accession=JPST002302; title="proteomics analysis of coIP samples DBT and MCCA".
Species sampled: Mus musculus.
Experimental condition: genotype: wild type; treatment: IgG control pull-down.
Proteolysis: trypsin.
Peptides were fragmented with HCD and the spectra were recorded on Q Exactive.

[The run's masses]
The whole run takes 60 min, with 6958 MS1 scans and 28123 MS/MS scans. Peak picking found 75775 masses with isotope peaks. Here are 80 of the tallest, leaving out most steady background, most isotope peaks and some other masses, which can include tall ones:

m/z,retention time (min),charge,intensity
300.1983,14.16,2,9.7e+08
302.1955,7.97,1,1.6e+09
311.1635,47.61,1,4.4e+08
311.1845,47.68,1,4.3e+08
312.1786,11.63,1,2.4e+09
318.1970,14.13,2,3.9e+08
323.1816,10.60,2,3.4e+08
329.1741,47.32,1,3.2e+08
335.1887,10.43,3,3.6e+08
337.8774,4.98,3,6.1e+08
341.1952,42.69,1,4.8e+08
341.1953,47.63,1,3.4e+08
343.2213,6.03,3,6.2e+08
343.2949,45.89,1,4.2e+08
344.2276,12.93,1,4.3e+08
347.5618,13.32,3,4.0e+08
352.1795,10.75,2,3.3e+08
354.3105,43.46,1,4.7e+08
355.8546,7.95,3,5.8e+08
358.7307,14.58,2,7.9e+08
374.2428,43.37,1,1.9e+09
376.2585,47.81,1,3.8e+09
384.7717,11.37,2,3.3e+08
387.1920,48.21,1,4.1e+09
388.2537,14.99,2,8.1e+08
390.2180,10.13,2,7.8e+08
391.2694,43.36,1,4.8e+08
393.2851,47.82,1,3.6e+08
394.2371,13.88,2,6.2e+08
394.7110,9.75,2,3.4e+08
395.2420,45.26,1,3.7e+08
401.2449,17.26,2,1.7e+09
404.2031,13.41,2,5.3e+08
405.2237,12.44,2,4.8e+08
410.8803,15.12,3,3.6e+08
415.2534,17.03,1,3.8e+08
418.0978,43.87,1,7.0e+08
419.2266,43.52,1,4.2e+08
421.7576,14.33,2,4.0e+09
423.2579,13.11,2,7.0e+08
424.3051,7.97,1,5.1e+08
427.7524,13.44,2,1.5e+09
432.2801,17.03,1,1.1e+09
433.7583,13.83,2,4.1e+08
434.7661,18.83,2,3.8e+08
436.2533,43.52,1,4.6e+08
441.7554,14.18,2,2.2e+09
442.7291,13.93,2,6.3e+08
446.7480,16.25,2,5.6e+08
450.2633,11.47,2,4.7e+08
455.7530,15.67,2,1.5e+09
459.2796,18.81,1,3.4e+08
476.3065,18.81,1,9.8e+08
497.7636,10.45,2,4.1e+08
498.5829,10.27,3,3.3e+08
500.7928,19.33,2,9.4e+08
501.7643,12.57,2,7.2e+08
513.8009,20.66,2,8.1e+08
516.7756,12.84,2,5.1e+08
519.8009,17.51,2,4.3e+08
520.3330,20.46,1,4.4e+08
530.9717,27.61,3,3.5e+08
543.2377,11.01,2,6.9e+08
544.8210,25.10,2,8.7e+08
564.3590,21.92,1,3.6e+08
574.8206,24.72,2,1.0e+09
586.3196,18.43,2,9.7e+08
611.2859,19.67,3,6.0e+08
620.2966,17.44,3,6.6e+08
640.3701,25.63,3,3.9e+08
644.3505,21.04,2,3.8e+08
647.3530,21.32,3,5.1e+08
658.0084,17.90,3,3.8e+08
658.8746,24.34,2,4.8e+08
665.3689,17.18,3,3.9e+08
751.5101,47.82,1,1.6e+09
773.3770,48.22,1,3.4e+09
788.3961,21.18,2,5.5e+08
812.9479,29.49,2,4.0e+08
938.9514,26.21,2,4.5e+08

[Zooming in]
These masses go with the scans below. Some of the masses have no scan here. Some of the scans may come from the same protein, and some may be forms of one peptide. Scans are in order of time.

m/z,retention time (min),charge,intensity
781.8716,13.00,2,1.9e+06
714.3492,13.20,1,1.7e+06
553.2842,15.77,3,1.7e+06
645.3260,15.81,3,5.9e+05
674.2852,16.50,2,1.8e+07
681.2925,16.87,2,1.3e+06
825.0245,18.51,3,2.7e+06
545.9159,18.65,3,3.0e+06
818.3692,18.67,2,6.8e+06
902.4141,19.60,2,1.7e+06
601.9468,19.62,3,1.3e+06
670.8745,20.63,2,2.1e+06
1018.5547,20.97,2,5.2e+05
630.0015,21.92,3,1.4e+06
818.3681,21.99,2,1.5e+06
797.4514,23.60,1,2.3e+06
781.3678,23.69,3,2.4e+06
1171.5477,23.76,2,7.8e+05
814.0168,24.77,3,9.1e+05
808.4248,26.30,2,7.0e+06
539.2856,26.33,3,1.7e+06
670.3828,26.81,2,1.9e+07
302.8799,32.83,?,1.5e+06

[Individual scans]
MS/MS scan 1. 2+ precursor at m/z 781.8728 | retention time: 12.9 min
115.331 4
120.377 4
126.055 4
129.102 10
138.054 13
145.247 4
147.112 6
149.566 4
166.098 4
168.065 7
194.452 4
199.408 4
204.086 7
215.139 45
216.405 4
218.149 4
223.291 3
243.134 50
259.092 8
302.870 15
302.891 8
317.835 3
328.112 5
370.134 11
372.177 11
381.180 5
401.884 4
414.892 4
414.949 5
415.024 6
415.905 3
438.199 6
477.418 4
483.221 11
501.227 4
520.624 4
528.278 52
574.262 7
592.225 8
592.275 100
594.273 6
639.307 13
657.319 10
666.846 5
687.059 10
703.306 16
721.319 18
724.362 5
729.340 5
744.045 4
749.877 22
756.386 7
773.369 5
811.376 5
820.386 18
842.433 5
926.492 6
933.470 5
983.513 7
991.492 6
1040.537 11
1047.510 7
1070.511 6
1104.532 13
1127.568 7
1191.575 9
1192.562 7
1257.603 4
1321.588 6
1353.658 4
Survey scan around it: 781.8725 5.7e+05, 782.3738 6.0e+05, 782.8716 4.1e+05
Fragment ions: {"147.112": "y1 +K", "381.180": "y3 +SM[Oxidation]", "438.199": "y4 +G", "592.275": "y6 +PG", "721.319": "y7 +Q[Deamidated]", "820.386": "y8 +V", "933.470": "y9 +L", "1047.510": "y11 +GG", "1104.532": "y12 +G", "1191.575": "y13 +S", "243.134": "b2 +LE", "372.177": "b3 +E", "842.433": "b9", "129.102": "y1-H2O", "528.278": "y6-CH4SO", "574.262": "y6-H2O", "657.319": "y7-CH4SO", "703.306": "y7-H2O", "756.386": "y8-CH4SO", "926.492": "y10-CH4SO", "983.513": "y11-CH4SO", "1040.537": "y12-CH4SO", "1127.568": "y13-CH4SO", "215.139": "a2", "749.877": "parent-CH4SO++", "259.092": "internal EE"}
Assignment: LEESGGGLVQ[Deamidated]PGGSM[Oxidation]K
Certainty: likely
Runners-up: IEESGGGLVQ[Deamidated]PGGSM[Oxidation]K (long shot)

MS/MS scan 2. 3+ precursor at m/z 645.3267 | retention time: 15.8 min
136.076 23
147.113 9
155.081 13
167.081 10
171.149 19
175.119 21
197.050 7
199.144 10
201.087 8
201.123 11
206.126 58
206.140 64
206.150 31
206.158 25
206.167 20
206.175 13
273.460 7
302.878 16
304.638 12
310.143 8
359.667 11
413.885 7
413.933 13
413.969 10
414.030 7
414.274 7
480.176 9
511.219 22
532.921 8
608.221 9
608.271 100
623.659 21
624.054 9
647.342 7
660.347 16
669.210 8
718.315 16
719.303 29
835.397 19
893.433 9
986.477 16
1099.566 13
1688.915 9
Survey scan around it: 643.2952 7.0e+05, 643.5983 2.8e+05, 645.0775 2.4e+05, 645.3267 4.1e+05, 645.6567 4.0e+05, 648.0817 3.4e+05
Fragment ions: {"147.113": "y1 +K", "310.143": "y2 +M[Dioxidation]", "511.219": "y5 +GGS", "608.271": "y6 +P", "304.638": "y6++", "835.397": "y8 +VQ", "986.477": "b10", "1099.566": "b11 +L", "718.315": "y7-H2O", "719.303": "y7-NH3", "359.667": "y7-H2O++", "201.123": "a2"}
Assignment: EVKLEESGGGLVQPGGSM[Dioxidation]K
Certainty: long shot
Runners-up: EVKIEESGGGLVQPGGSM[Dioxidation]K (long shot)

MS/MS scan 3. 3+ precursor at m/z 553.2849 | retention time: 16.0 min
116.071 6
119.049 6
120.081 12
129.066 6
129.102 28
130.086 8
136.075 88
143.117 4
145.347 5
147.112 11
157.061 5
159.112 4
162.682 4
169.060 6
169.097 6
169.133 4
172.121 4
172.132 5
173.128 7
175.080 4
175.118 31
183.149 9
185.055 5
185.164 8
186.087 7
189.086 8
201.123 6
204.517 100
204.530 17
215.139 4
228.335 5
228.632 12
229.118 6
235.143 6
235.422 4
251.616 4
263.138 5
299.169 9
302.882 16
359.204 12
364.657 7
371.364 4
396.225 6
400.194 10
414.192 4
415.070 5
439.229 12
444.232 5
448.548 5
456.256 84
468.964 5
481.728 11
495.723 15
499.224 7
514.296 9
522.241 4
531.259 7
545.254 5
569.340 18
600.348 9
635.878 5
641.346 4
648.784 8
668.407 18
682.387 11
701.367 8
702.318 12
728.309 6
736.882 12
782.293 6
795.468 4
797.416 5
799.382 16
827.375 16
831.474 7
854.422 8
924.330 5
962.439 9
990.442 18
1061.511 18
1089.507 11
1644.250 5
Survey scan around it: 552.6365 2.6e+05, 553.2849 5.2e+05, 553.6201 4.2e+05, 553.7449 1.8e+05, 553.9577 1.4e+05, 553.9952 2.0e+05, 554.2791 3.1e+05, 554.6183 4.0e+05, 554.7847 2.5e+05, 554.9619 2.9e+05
Fragment ions: {"175.118": "y1 +R", "359.204": "y3 +SP", "456.256": "y4 +P", "228.632": "y4++", "569.340": "y5 +L", "668.407": "y6 +V", "990.442": "b9", "495.723": "b9++", "1089.507": "b10 +V", "545.254": "b10++", "439.229": "y4-NH3", "169.097": "b2-NH3"}
Assignment: GKKAQMC[Carbamidomethyl]ADVLPSPR
Certainty: very likely

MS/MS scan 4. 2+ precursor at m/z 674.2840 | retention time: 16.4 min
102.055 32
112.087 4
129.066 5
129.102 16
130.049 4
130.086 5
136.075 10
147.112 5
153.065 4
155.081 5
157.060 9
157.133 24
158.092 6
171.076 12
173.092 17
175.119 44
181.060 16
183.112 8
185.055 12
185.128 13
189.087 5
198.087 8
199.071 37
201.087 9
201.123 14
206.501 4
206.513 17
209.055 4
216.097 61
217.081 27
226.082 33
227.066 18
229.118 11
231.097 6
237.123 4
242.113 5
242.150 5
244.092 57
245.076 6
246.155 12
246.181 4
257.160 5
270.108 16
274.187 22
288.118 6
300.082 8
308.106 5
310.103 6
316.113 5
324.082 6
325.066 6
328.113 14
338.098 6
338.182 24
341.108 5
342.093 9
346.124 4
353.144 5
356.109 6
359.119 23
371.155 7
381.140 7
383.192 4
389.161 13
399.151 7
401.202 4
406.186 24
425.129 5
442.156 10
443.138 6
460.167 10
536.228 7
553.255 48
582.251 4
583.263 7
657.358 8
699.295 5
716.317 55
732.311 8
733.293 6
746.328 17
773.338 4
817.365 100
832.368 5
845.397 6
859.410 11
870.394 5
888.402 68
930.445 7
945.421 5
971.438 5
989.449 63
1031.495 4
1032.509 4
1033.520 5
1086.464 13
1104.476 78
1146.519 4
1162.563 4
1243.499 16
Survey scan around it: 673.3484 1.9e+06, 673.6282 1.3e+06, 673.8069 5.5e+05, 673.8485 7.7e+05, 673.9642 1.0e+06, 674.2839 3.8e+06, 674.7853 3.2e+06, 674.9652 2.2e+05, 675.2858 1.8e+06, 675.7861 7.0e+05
Fragment ions: {"175.119": "y1 +R", "246.155": "y2 +A", "406.186": "y3 +C[Carbamidomethyl]", "553.255": "y4 +F", "716.317": "y5 +Y", "817.365": "y6 +T", "888.402": "y7 +A", "989.449": "y8 +T", "1104.476": "y9 +D", "244.092": "b2 +NE", "359.119": "b3 +D", "460.167": "b4 +T", "158.092": "y1-NH3", "389.161": "y3-NH3", "536.228": "y4-NH3", "699.295": "y5-NH3", "870.394": "y7-H2O", "971.438": "y8-H2O", "1086.464": "y9-H2O", "226.082": "b2-H2O", "227.066": "b2-NH3", "341.108": "b3-H2O", "342.093": "b3-NH3", "442.156": "b4-H2O", "443.138": "b4-NH3", "216.097": "a2", "155.081": "internal TA-H2O", "173.092": "internal TA", "189.087": "internal DT-CO", "199.071": "internal DT-H2O", "217.081": "internal DT", "245.076": "internal ED", "270.108": "internal DTA-H2O", "288.118": "internal DTA", "308.106": "internal FC[Carbamidomethyl]", "328.113": "internal EDT-H2O", "346.124": "internal EDT", "102.055": "immonium E", "112.087": "immonium R-NH3", "136.075": "immonium Y"}
Assignment: NEDTATYFC[Carbamidomethyl]AR
Certainty: near certain

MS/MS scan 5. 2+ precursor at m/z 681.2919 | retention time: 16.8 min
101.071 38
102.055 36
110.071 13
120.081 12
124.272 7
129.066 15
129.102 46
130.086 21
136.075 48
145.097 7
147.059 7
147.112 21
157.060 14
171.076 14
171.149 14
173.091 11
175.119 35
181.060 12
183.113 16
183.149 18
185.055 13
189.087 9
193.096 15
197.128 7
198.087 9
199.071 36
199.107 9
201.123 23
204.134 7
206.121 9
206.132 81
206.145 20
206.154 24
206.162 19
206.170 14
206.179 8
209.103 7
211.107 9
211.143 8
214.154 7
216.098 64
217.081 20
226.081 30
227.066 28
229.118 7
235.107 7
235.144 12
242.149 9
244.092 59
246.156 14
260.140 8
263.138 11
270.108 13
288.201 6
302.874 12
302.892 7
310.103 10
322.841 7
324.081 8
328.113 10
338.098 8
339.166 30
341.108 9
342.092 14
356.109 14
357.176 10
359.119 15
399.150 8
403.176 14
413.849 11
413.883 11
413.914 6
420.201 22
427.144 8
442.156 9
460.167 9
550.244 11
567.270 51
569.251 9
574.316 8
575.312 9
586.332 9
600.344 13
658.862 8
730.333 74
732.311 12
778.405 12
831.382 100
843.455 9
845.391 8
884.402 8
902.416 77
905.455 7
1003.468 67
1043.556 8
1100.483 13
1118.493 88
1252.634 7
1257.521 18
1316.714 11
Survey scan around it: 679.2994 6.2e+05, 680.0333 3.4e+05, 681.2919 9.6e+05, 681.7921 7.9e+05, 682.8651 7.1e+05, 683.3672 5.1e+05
Relative to scan 4, this peptide measures about 14.02 Da heavier. Recurring here: scan 4's b2, b3, b4, y1 and y2. Moved by the same mass: scan 4's y3 to 420.201, y4 to 567.270, y5 to 730.333, y6 to 831.382, y7 to 902.416.
Fragment ions: {"175.119": "y1 +R", "246.156": "y2 +A", "420.201": "y3 +C[Propionamide]", "567.270": "y4 +F", "730.333": "y5 +Y", "831.382": "y6 +T", "902.416": "y7 +A", "1003.468": "y8 +T", "1118.493": "y9 +D", "244.092": "b2 +NE", "359.119": "b3 +D", "460.167": "b4 +T", "403.176": "y3-NH3", "550.244": "y4-NH3", "884.402": "y7-H2O", "1100.483": "y9-H2O", "226.081": "b2-H2O", "227.066": "b2-NH3", "341.108": "b3-H2O", "342.092": "b3-NH3", "442.156": "b4-H2O", "216.098": "a2", "145.097": "internal TA-CO", "173.091": "internal TA", "189.087": "internal DT-CO", "199.071": "internal DT-H2O", "217.081": "internal DT", "102.055": "immonium E", "120.081": "immonium F", "136.075": "immonium Y"}
Assignment: NEDTATYFC[Propionamide]AR
Certainty: very likely

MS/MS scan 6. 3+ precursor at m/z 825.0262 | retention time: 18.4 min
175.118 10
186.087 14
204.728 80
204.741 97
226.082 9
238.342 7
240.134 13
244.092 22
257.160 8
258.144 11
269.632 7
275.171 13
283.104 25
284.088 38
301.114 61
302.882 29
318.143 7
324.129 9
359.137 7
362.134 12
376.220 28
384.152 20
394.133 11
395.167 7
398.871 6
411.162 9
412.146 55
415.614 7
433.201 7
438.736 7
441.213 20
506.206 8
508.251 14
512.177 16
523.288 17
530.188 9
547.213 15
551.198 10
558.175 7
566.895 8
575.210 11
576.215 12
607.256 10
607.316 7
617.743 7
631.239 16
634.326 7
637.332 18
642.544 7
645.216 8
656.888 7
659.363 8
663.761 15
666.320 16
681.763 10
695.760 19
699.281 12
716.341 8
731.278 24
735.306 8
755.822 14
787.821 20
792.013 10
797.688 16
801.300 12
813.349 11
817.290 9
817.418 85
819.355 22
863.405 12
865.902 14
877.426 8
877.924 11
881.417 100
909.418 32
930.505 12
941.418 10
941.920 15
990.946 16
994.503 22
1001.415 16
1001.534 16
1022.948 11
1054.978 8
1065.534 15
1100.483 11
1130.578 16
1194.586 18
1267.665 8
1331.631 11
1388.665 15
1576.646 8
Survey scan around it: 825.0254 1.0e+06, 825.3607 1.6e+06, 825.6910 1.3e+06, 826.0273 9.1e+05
Fragment ions: {"275.171": "y2 +QK", "376.220": "y3 +T", "523.288": "y4 +F", "637.332": "y5 +N", "881.417": "y7 +PM[Oxidation]", "441.213": "y7++", "994.503": "y8 +L", "1065.534": "y9 +A", "1194.586": "y10 +E", "1331.631": "y11 +H", "666.320": "y11++", "1388.665": "y12 +G", "941.418": "y16++", "1022.948": "y17++ +Y", "186.087": "b2 +QG", "301.114": "b3 +D", "257.160": "y2-H2O", "258.144": "y2-NH3", "817.418": "y7-CH4SO", "863.405": "y7-H2O", "930.505": "y8-CH4SO", "1130.578": "y10-CH4SO", "634.326": "y11-CH4SO++", "909.418": "y16-CH4SO++", "990.946": "y17-CH4SO++", "283.104": "b3-H2O", "284.088": "b3-NH3", "411.162": "b4-H2O", "412.146": "b4-NH3", "575.210": "b5-NH3", "631.239": "b11-H2O++", "695.760": "b12-H2O++", "731.278": "b13-H2O++", "787.821": "b14-H2O++", "819.355": "parent-NH3+++", "244.092": "internal DQ", "324.129": "internal GHE", "359.137": "internal PM[Oxidation]N", "395.167": "internal GHEA", "506.206": "internal PM[Oxidation]NF", "607.256": "internal PM[Oxidation]NFT", "941.920": "y16++ isotope"}
Assignment: QGDQYSC[Carbamidomethyl]M[Oxidation]VGHEALPM[Oxidation]NFTQK
Certainty: near certain

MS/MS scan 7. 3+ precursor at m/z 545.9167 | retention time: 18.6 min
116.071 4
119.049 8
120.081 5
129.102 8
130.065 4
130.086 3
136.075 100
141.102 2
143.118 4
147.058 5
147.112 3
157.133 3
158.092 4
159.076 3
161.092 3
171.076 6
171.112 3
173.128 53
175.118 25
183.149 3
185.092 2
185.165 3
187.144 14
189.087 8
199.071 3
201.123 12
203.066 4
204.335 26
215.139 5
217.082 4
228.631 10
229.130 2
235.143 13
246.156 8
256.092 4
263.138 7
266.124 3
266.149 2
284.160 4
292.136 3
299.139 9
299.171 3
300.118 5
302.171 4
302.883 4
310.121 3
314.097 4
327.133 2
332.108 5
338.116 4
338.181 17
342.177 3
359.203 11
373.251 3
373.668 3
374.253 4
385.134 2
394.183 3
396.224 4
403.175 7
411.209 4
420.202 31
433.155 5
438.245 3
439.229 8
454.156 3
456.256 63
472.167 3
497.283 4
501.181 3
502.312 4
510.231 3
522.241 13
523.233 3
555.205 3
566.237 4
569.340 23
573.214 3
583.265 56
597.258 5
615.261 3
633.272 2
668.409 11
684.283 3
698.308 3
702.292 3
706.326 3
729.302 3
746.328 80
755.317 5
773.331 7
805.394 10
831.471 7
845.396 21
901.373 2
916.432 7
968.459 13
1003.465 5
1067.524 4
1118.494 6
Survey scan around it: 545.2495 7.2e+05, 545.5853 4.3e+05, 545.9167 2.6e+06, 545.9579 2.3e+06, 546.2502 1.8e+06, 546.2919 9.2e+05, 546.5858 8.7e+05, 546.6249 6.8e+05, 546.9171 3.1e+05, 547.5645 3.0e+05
Fragment ions: {"175.118": "y1 +R", "583.265": "y4 +FC[Carbamidomethyl]T", "292.136": "y4++", "746.328": "y5 +Y", "373.668": "y5++", "845.396": "y6 +V", "916.432": "y7 +A", "1003.465": "y8 +S", "1118.494": "y9 +D", "201.123": "b2 +SL", "302.171": "b3 +T", "633.272": "b6 +SED", "158.092": "y1-NH3", "566.237": "y4-NH3", "729.302": "y5-NH3", "284.160": "b3-H2O", "615.261": "b6-H2O", "702.292": "b7-H2O", "773.331": "b8-H2O", "173.128": "a2", "143.118": "internal AV-CO", "159.076": "internal SA", "161.092": "internal TS-CO", "171.076": "internal TS-H2O", "171.112": "internal AV", "187.144": "internal LT-CO", "189.087": "internal TS", "199.071": "internal SE-H2O", "203.066": "internal DS", "215.139": "internal LT", "217.082": "internal SE", "235.143": "internal VY-CO", "263.138": "internal VY", "314.097": "internal SED-H2O", "332.108": "internal SED", "433.155": "internal TSED", "120.081": "immonium F", "136.075": "immonium Y"}
Assignment: SLTSEDSAVYFC[Carbamidomethyl]TR
Certainty: near certain

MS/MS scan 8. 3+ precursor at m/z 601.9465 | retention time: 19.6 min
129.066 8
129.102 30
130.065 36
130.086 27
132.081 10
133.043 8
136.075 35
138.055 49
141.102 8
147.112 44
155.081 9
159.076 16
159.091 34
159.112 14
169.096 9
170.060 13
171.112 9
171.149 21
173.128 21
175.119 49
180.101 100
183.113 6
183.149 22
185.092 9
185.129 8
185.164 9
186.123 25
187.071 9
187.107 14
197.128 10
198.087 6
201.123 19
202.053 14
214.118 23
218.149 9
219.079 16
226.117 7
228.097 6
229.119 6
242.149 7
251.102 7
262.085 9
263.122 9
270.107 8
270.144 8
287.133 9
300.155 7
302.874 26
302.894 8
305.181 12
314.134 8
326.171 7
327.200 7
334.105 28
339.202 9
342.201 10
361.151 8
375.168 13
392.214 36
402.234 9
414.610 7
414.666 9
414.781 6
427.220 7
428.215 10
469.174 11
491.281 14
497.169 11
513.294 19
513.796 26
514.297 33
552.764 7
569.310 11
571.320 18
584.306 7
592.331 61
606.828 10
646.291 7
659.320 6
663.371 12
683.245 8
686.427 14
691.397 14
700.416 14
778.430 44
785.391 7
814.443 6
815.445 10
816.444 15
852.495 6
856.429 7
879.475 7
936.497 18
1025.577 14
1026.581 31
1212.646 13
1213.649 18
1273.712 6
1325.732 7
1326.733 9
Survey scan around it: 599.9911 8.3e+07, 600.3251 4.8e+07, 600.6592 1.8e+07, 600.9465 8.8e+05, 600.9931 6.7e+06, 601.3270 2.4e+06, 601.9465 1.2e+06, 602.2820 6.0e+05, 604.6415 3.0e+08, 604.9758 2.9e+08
Fragment ions: {"147.112": "y1 +K", "218.149": "y2 +A", "305.181": "y3 +S", "392.214": "y4 +S", "491.281": "y5 +V", "592.331": "y6 +T", "691.397": "y7 +V", "778.430": "y8 +S", "879.475": "y9 +T", "936.497": "y10 +G", "219.079": "b2 +AM[Oxidation]", "334.105": "b3 +D", "497.169": "b4 +Y", "683.245": "b5 +W", "129.102": "y1-H2O", "130.086": "y1-NH3", "201.123": "y2-NH3", "155.081": "b2-CH4SO", "270.107": "b3-CH4SO", "469.174": "a4", "287.133": "internal QGT", "136.075": "immonium Y", "159.091": "immonium W"}
Assignment: AM[Oxidation]DYWGQGTSVTVSSAK
Certainty: near certain

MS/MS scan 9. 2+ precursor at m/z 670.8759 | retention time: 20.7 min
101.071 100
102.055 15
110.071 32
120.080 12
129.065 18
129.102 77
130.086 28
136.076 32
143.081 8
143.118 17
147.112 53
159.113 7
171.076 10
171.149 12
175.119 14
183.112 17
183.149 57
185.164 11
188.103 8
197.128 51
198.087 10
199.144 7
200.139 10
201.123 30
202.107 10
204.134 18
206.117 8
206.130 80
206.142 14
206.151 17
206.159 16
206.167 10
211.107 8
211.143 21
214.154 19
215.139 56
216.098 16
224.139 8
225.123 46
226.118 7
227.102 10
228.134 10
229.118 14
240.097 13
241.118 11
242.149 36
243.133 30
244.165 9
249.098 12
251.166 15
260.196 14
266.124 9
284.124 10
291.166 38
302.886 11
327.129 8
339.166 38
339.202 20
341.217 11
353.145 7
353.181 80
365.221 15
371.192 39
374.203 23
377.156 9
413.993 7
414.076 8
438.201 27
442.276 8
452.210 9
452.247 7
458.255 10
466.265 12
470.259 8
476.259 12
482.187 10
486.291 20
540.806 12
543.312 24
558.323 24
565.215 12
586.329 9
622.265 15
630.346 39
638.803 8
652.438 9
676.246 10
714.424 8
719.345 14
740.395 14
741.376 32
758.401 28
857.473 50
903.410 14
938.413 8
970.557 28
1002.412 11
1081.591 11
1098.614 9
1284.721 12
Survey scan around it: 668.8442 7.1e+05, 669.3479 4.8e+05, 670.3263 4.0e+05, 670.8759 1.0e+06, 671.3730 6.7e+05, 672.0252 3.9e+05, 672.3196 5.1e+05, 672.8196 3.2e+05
Fragment ions: {"147.112": "y1 +K", "260.196": "y2 +L", "486.291": "y4 +PE", "543.312": "y5 +G", "630.346": "y6 +S", "758.401": "y7 +Q", "857.473": "y8 +V", "970.557": "y9 +L", "1098.614": "y10 +Q", "243.133": "b2 +Q[Deamidated]I", "371.192": "b3 +Q", "129.102": "y1-H2O", "130.086": "y1-NH3", "740.395": "y7-H2O", "741.376": "y7-NH3", "1081.591": "y10-NH3", "540.806": "y10-H2O++", "225.123": "b2-H2O", "353.181": "b3-H2O", "466.265": "b4-H2O", "102.055": "a1", "215.139": "a2", "284.124": "internal GPE", "341.217": "internal QLV", "101.071": "immonium Q"}
Assignment: Q[Deamidated]IQLVQSGPELK
Certainty: very likely
Runners-up: QIQ[Deamidated]LVQSGPELK (long shot)

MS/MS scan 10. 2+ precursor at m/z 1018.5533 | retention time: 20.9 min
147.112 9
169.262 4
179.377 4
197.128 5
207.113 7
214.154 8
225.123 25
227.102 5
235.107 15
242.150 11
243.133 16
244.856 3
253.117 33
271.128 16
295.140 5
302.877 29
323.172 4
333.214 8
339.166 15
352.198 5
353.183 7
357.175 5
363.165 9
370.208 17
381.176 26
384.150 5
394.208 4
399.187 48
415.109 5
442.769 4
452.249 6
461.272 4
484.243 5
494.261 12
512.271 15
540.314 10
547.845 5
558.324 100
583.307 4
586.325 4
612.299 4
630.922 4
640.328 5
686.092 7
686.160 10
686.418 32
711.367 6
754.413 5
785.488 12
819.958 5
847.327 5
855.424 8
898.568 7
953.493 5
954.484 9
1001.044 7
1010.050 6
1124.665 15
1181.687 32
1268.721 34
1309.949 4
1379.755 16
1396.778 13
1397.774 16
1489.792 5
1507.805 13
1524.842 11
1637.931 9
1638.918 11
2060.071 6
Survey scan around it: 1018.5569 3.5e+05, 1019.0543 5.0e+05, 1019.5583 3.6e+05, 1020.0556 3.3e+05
Fragment ions: {"147.112": "y1 +K", "333.214": "y3 +SV", "461.272": "y5 +GA", "558.324": "y6 +P", "686.418": "y7 +K", "785.488": "y8 +V", "898.568": "y9 +L", "1124.665": "y11 +PE", "1181.687": "y12 +G", "1268.721": "y13 +S", "1396.778": "y14 +Q", "1524.842": "y15 +Q", "1637.931": "y16 +L", "271.128": "b2 +[Acetyl]-EV", "399.187": "b3 +Q", "512.271": "b4 +L", "640.328": "b5 +Q", "855.424": "b7 +QS", "540.314": "y6-H2O", "1379.755": "y14-NH3", "1507.805": "y15-NH3", "754.413": "y15-NH3++", "253.117": "b2-H2O", "381.176": "b3-H2O", "494.261": "b4-H2O", "243.133": "a2", "1010.050": "parent-NH3++", "214.154": "internal QL-CO", "227.102": "internal PE", "242.150": "internal QL", "370.208": "internal QLQ", "1397.774": "y14 isotope"}
Assignment: [Acetyl]-EVQLQQSGPELVKPGASVK
Certainty: near certain

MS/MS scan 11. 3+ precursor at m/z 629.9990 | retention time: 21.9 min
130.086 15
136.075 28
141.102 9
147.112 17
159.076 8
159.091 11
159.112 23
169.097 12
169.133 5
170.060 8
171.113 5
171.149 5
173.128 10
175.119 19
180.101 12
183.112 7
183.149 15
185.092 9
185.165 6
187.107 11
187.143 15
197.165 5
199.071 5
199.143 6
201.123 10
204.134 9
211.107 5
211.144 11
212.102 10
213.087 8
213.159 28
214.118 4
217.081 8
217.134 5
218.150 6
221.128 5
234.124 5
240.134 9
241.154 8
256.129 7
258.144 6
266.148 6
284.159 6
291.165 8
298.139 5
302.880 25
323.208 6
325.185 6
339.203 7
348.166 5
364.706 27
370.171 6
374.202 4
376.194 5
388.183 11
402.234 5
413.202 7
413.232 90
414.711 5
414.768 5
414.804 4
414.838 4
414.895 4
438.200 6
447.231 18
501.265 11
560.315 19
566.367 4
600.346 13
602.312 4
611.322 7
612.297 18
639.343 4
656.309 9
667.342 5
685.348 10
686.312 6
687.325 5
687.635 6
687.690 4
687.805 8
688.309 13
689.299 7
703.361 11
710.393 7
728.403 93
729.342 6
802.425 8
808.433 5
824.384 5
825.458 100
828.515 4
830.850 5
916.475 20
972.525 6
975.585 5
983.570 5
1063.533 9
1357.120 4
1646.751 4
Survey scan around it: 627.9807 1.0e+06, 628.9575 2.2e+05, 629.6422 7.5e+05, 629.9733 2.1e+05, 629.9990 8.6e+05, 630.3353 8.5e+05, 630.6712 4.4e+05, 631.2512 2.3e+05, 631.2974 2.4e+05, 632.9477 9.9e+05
Fragment ions: {"175.119": "y1 +R", "376.194": "y4 +SGG", "447.231": "y5 +A", "560.315": "y6 +L", "728.403": "y8 +PA", "364.706": "y8++", "825.458": "y9 +P", "413.232": "y9++", "972.525": "y10 +F", "808.433": "y16++", "388.183": "b4", "501.265": "b5 +I", "602.312": "b6 +T", "703.361": "b7 +T", "802.425": "b8 +V", "916.475": "b9 +N", "1063.533": "b10 +F", "710.393": "y8-H2O", "256.129": "b3-NH3", "370.171": "b4-H2O", "685.348": "b7-H2O", "141.102": "internal PA-CO", "159.076": "internal AS", "169.097": "internal PA", "173.128": "internal TV-CO", "183.112": "internal TV-H2O", "201.123": "internal TV", "214.118": "internal VN", "266.148": "internal PPA"}
Assignment: SGKDITTVNFPPALASGGR
Certainty: near certain

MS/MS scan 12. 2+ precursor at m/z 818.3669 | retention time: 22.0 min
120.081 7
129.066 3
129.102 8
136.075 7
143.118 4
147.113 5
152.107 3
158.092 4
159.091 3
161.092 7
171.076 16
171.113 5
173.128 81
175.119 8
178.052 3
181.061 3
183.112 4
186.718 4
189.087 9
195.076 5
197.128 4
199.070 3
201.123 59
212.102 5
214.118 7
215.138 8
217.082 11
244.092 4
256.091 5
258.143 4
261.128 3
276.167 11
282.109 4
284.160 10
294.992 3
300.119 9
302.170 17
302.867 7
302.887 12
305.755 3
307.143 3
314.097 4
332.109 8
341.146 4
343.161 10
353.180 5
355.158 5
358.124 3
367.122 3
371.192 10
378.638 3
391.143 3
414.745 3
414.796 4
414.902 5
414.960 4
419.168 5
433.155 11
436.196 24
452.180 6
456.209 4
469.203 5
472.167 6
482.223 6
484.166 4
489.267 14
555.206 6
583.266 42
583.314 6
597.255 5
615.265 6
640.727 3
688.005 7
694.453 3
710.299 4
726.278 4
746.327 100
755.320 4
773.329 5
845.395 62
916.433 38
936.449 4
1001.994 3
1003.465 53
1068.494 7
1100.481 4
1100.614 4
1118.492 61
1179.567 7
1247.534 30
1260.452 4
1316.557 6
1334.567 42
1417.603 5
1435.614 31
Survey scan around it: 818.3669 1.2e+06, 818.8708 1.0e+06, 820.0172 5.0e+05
The same neutral mass as scan 7, at another charge, but 3 min later. The peaks in common include scan 7's b3, y1, y4, y5, y6, y7, y8 and y9.
Fragment ions: {"175.119": "y1 +R", "276.167": "y2 +T", "436.196": "y3 +C[Carbamidomethyl]", "583.266": "y4 +F", "746.327": "y5 +Y", "845.395": "y6 +V", "916.433": "y7 +A", "1003.465": "y8 +S", "1118.492": "y9 +D", "1247.534": "y10 +E", "1334.567": "y11 +S", "1435.614": "y12 +T", "201.123": "b2 +SL", "302.170": "b3 +T", "158.092": "y1-NH3", "419.168": "y3-NH3", "1100.481": "y9-H2O", "1316.557": "y11-H2O", "1417.603": "y12-H2O", "183.112": "b2-H2O", "284.160": "b3-H2O", "371.192": "b4-H2O", "615.265": "b6-H2O", "773.329": "b8-H2O", "173.128": "a2", "143.118": "internal AV-CO", "161.092": "internal TS-CO", "171.076": "internal TS-H2O", "171.113": "internal AV", "189.087": "internal TS", "197.128": "internal LT-H2O", "199.070": "internal SE-H2O", "215.138": "internal LT", "217.082": "internal SE", "258.143": "internal SAV", "314.097": "internal SED-H2O", "332.109": "internal SED", "433.155": "internal TSED", "120.081": "immonium F", "136.075": "immonium Y"}
Assignment: SLTSEDSAVYFC[Carbamidomethyl]TR
Certainty: near certain

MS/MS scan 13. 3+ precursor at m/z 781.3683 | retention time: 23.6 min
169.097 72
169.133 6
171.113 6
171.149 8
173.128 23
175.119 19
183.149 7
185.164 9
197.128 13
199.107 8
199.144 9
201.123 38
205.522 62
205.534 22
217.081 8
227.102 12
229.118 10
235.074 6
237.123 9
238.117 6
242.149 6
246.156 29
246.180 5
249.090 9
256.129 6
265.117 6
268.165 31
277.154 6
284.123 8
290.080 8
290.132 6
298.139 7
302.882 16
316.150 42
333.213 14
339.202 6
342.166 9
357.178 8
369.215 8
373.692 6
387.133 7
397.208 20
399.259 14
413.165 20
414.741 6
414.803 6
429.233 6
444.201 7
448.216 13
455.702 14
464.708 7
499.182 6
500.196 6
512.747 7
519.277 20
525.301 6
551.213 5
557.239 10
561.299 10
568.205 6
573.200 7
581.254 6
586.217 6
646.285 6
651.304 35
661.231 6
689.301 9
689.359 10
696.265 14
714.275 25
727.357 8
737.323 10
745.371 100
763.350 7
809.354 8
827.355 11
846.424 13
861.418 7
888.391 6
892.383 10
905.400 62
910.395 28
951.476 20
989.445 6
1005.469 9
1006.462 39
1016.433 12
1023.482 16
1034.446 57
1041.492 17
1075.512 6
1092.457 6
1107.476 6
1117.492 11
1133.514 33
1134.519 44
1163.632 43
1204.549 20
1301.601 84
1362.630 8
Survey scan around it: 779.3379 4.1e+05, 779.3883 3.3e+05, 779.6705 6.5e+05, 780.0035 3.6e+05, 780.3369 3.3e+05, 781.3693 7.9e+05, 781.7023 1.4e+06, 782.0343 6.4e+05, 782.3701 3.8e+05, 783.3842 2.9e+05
Fragment ions: {"246.180": "y2 +VK", "333.213": "y3 +S", "519.277": "y5 +GE", "745.371": "y7 +PE", "905.400": "y8 +C[Carbamidomethyl]", "1034.446": "y9 +E", "1133.514": "y10 +V", "1204.549": "y11 +A", "1301.601": "y12 +P", "651.304": "y12++", "265.117": "b2 +YT", "499.182": "b4 +M[Oxidation]S", "586.217": "b5 +S", "714.275": "b6 +Q", "827.355": "b7 +L", "1041.492": "b9 +TL", "316.150": "y6-NH3++", "727.357": "y7-H2O", "444.201": "y8-H2O++", "1016.433": "y9-H2O", "568.205": "b5-H2O", "696.265": "b6-H2O", "809.354": "b7-H2O", "910.395": "b8-H2O", "1023.482": "b9-H2O", "237.123": "a2", "169.097": "internal PA", "171.113": "internal AV", "199.107": "internal PE-CO", "201.123": "internal VE-CO", "217.081": "internal ES", "227.102": "internal PE", "229.118": "internal VE", "235.074": "internal M[Oxidation]S", "242.149": "internal QL", "249.090": "internal TM[Oxidation]", "268.165": "internal PAV", "284.123": "internal PEG", "290.080": "internal EC[Carbamidomethyl]", "387.133": "internal EC[Carbamidomethyl]P", "397.208": "internal PAVE", "413.165": "internal PEGE", "500.196": "internal PEGES", "557.239": "internal PAVEC[Carbamidomethyl]", "1134.519": "y10 isotope"}
Assignment: YTM[Oxidation]SSQLTLPAVEC[Carbamidomethyl]PEGESVK
Certainty: near certain

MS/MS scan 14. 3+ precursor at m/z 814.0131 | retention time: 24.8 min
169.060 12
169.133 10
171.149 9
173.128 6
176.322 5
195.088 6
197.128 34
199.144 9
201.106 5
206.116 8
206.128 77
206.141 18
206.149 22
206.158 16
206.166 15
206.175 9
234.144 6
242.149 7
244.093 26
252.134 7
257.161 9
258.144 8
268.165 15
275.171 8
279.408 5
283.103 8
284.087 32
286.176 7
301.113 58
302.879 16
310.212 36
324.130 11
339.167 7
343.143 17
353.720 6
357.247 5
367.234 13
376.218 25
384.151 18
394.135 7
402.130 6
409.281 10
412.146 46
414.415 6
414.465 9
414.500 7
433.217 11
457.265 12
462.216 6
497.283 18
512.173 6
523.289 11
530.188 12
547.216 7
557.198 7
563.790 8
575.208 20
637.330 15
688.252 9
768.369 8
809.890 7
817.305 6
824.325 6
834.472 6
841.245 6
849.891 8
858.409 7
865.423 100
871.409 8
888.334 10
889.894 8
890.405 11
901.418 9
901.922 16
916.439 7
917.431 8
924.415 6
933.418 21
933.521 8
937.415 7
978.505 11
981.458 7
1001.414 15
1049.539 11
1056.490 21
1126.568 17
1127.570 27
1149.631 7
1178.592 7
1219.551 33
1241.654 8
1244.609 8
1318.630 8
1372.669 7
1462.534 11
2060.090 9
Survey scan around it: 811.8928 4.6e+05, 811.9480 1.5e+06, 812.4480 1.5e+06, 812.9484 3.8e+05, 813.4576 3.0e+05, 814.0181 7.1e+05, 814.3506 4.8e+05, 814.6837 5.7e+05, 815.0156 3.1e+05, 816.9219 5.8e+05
Against scan 6, this peptide measures about 33.04 Da lighter. Recurring here: that scan's y2, y3, y4 and y5.
Fragment ions: {"275.171": "y2 +QK", "376.218": "y3 +T", "523.289": "y4 +F", "637.330": "y5 +N", "768.369": "y6 +M", "865.423": "y7 +P", "433.217": "y7++", "978.505": "y8 +L", "1049.539": "y9 +A", "1178.592": "y10 +E", "1372.669": "y12 +GH", "809.890": "y14++ +M[Oxidation]V", "933.418": "y16++ +SC[Carbamidomethyl]", "169.060": "b2 +[Gln->pyro-Glu]-QG", "284.087": "b3 +D", "412.146": "b4 +Q", "575.208": "b5 +Y", "1462.534": "b13", "257.161": "y2-H2O", "258.144": "y2-NH3", "901.418": "y16-CH4SO++", "924.415": "y16-H2O++", "394.135": "b4-H2O", "557.198": "b5-H2O", "384.151": "a4", "547.216": "a5", "301.113": "internal GDQ", "324.130": "internal GHE", "343.143": "internal PMN", "901.922": "y16-CH4SO++ isotope"}
Assignment: [Gln->pyro-Glu]-QGDQYSC[Carbamidomethyl]M[Oxidation]VGHEALPMNFTQK
Certainty: near certain

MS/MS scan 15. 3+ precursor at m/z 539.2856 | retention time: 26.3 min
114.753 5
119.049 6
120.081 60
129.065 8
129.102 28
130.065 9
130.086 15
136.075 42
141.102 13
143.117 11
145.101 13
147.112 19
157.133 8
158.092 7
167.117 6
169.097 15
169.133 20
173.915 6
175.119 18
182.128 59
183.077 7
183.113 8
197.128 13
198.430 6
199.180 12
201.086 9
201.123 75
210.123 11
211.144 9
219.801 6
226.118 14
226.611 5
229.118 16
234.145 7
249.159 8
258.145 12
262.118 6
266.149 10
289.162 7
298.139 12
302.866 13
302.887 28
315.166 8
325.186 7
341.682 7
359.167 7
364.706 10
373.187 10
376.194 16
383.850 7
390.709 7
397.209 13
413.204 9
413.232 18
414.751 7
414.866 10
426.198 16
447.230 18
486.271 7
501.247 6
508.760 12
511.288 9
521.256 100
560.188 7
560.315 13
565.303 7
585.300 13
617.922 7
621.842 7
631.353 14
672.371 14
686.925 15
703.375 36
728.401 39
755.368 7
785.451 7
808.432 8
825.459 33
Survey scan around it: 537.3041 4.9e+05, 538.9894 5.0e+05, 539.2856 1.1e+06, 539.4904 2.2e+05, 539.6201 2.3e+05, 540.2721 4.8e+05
Compared with scan 11, the neutral mass is about 272.14 Da lighter. Recurring here: that scan's y1, y4, y5, y6, y8, y8++, y9 and y9++. Shifted by that mass: scan 11's b5 to 229.118 (b2 here).
Fragment ions: {"175.119": "y1 +R", "289.162": "y3 +GG", "376.194": "y4 +S", "447.230": "y5 +A", "560.315": "y6 +L", "631.353": "y7 +A", "728.401": "y8 +P", "364.706": "y8++", "825.459": "y9 +P", "413.232": "y9++", "229.118": "b2 +DI", "158.092": "y1-NH3", "359.167": "y4-NH3", "808.432": "y9-NH3", "413.204": "b4-H2O", "201.123": "a2", "266.149": "internal PPA", "315.166": "internal TVN", "120.081": "immonium F"}
Assignment: DITTVNFPPALASGGR
Certainty: near certain

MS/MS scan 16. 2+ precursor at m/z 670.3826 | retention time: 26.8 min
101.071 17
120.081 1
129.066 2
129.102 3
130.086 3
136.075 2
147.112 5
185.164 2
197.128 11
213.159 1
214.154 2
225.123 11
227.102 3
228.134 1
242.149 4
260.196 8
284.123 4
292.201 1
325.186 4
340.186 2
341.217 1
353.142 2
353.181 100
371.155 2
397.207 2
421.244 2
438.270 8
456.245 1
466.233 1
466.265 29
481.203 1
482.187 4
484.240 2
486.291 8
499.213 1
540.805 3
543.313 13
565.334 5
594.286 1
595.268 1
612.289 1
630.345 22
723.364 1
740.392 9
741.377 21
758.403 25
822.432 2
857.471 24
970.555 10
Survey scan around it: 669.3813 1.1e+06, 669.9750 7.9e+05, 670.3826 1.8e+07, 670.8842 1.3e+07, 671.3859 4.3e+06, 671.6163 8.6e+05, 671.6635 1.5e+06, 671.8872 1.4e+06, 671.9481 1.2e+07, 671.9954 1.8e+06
Compared with scan 9, the neutral mass is about 0.99 Da lighter. Shared peaks include scan 9's y1, y2, y4, y5, y6, y7, y8 and y9. Moved by the same mass: that scan's b2 to 242.149.
Fragment ions: {"147.112": "y1 +K", "260.196": "y2 +L", "486.291": "y4 +PE", "543.313": "y5 +G", "630.345": "y6 +S", "758.403": "y7 +Q", "857.471": "y8 +V", "970.555": "y9 +L", "242.149": "b2 +QI", "129.102": "y1-H2O", "130.086": "y1-NH3", "740.392": "y7-H2O", "741.377": "y7-NH3", "540.805": "y10-H2O++", "225.123": "b2-NH3", "353.181": "b3-NH3", "466.265": "b4-NH3", "565.334": "b5-NH3", "101.071": "a1", "214.154": "a2", "185.164": "internal LV-CO", "213.159": "internal LV", "227.102": "internal PE", "228.134": "internal VQ", "284.123": "internal GPE", "340.186": "internal PEL", "341.217": "internal QLV", "371.155": "internal SGPE", "397.207": "internal GPEL"}
Assignment: QIQLVQSGPELK
Certainty: near certain

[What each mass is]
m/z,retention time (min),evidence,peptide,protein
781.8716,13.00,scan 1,LEESGGGLVQ[Deamidated]PGGSM[Oxidation]K (I or L uncertain),Igh
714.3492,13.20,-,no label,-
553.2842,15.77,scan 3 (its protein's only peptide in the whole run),GKKAQMC[Carbamidomethyl]ADVLPSPR,Top2a (rests on one peptide)
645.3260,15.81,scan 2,EVKLEESGGGLVQPGGSM[Dioxidation]K (only a guess),"Igh, if the peptide is right"
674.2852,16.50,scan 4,NEDTATYFC[Carbamidomethyl]AR,a variant or close relative of Igh
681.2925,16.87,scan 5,NEDTATYFC[Propionamide]AR,a variant or close relative of Igh
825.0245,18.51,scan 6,QGDQYSC[Carbamidomethyl]M[Oxidation]VGHEALPM[Oxidation]NFTQK,Igh
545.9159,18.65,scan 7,SLTSEDSAVYFC[Carbamidomethyl]TR,a variant or close relative of Igh
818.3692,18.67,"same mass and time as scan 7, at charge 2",SLTSEDSAVYFC[Carbamidomethyl]TR,a variant or close relative of Igh
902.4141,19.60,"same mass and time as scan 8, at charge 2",AM[Oxidation]DYWGQGTSVTVSSAK,Igh
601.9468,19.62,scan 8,AM[Oxidation]DYWGQGTSVTVSSAK,Igh
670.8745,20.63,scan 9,Q[Deamidated]IQLVQSGPELK (site uncertain),a variant or close relative of Igh
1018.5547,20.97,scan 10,[Acetyl]-EVQLQQSGPELVKPGASVK,Igh (or a close relative)
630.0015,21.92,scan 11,SGKDITTVNFPPALASGGR,Igh
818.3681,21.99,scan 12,SLTSEDSAVYFC[Carbamidomethyl]TR,a variant or close relative of Igh
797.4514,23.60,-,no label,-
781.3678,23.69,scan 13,YTM[Oxidation]SSQLTLPAVEC[Carbamidomethyl]PEGESVK,Igh
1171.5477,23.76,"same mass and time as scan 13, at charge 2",YTM[Oxidation]SSQLTLPAVEC[Carbamidomethyl]PEGESVK,Igh
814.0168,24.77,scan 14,[Gln->pyro-Glu]-QGDQYSC[Carbamidomethyl]M[Oxidation]VGHEALPMNFTQK,Igh
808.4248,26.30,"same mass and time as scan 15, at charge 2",DITTVNFPPALASGGR,Igh
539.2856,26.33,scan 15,DITTVNFPPALASGGR,Igh
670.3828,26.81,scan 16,QIQLVQSGPELK,a variant or close relative of Igh
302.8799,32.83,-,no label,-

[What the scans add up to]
- Scans 1 and 8: 2 peptides of Igh protein (Igh, Q6PIP8). These scans cover residues 23-38 and 120-136 of its 464 residues. Scan 2 may belong here too.
- Scans 4, 5, 6, 7, 9, 10, 11, 12, 13, 14, 15 and 16: 8 peptides of Igh protein (Igh, Q2KHS9) or of its close relatives.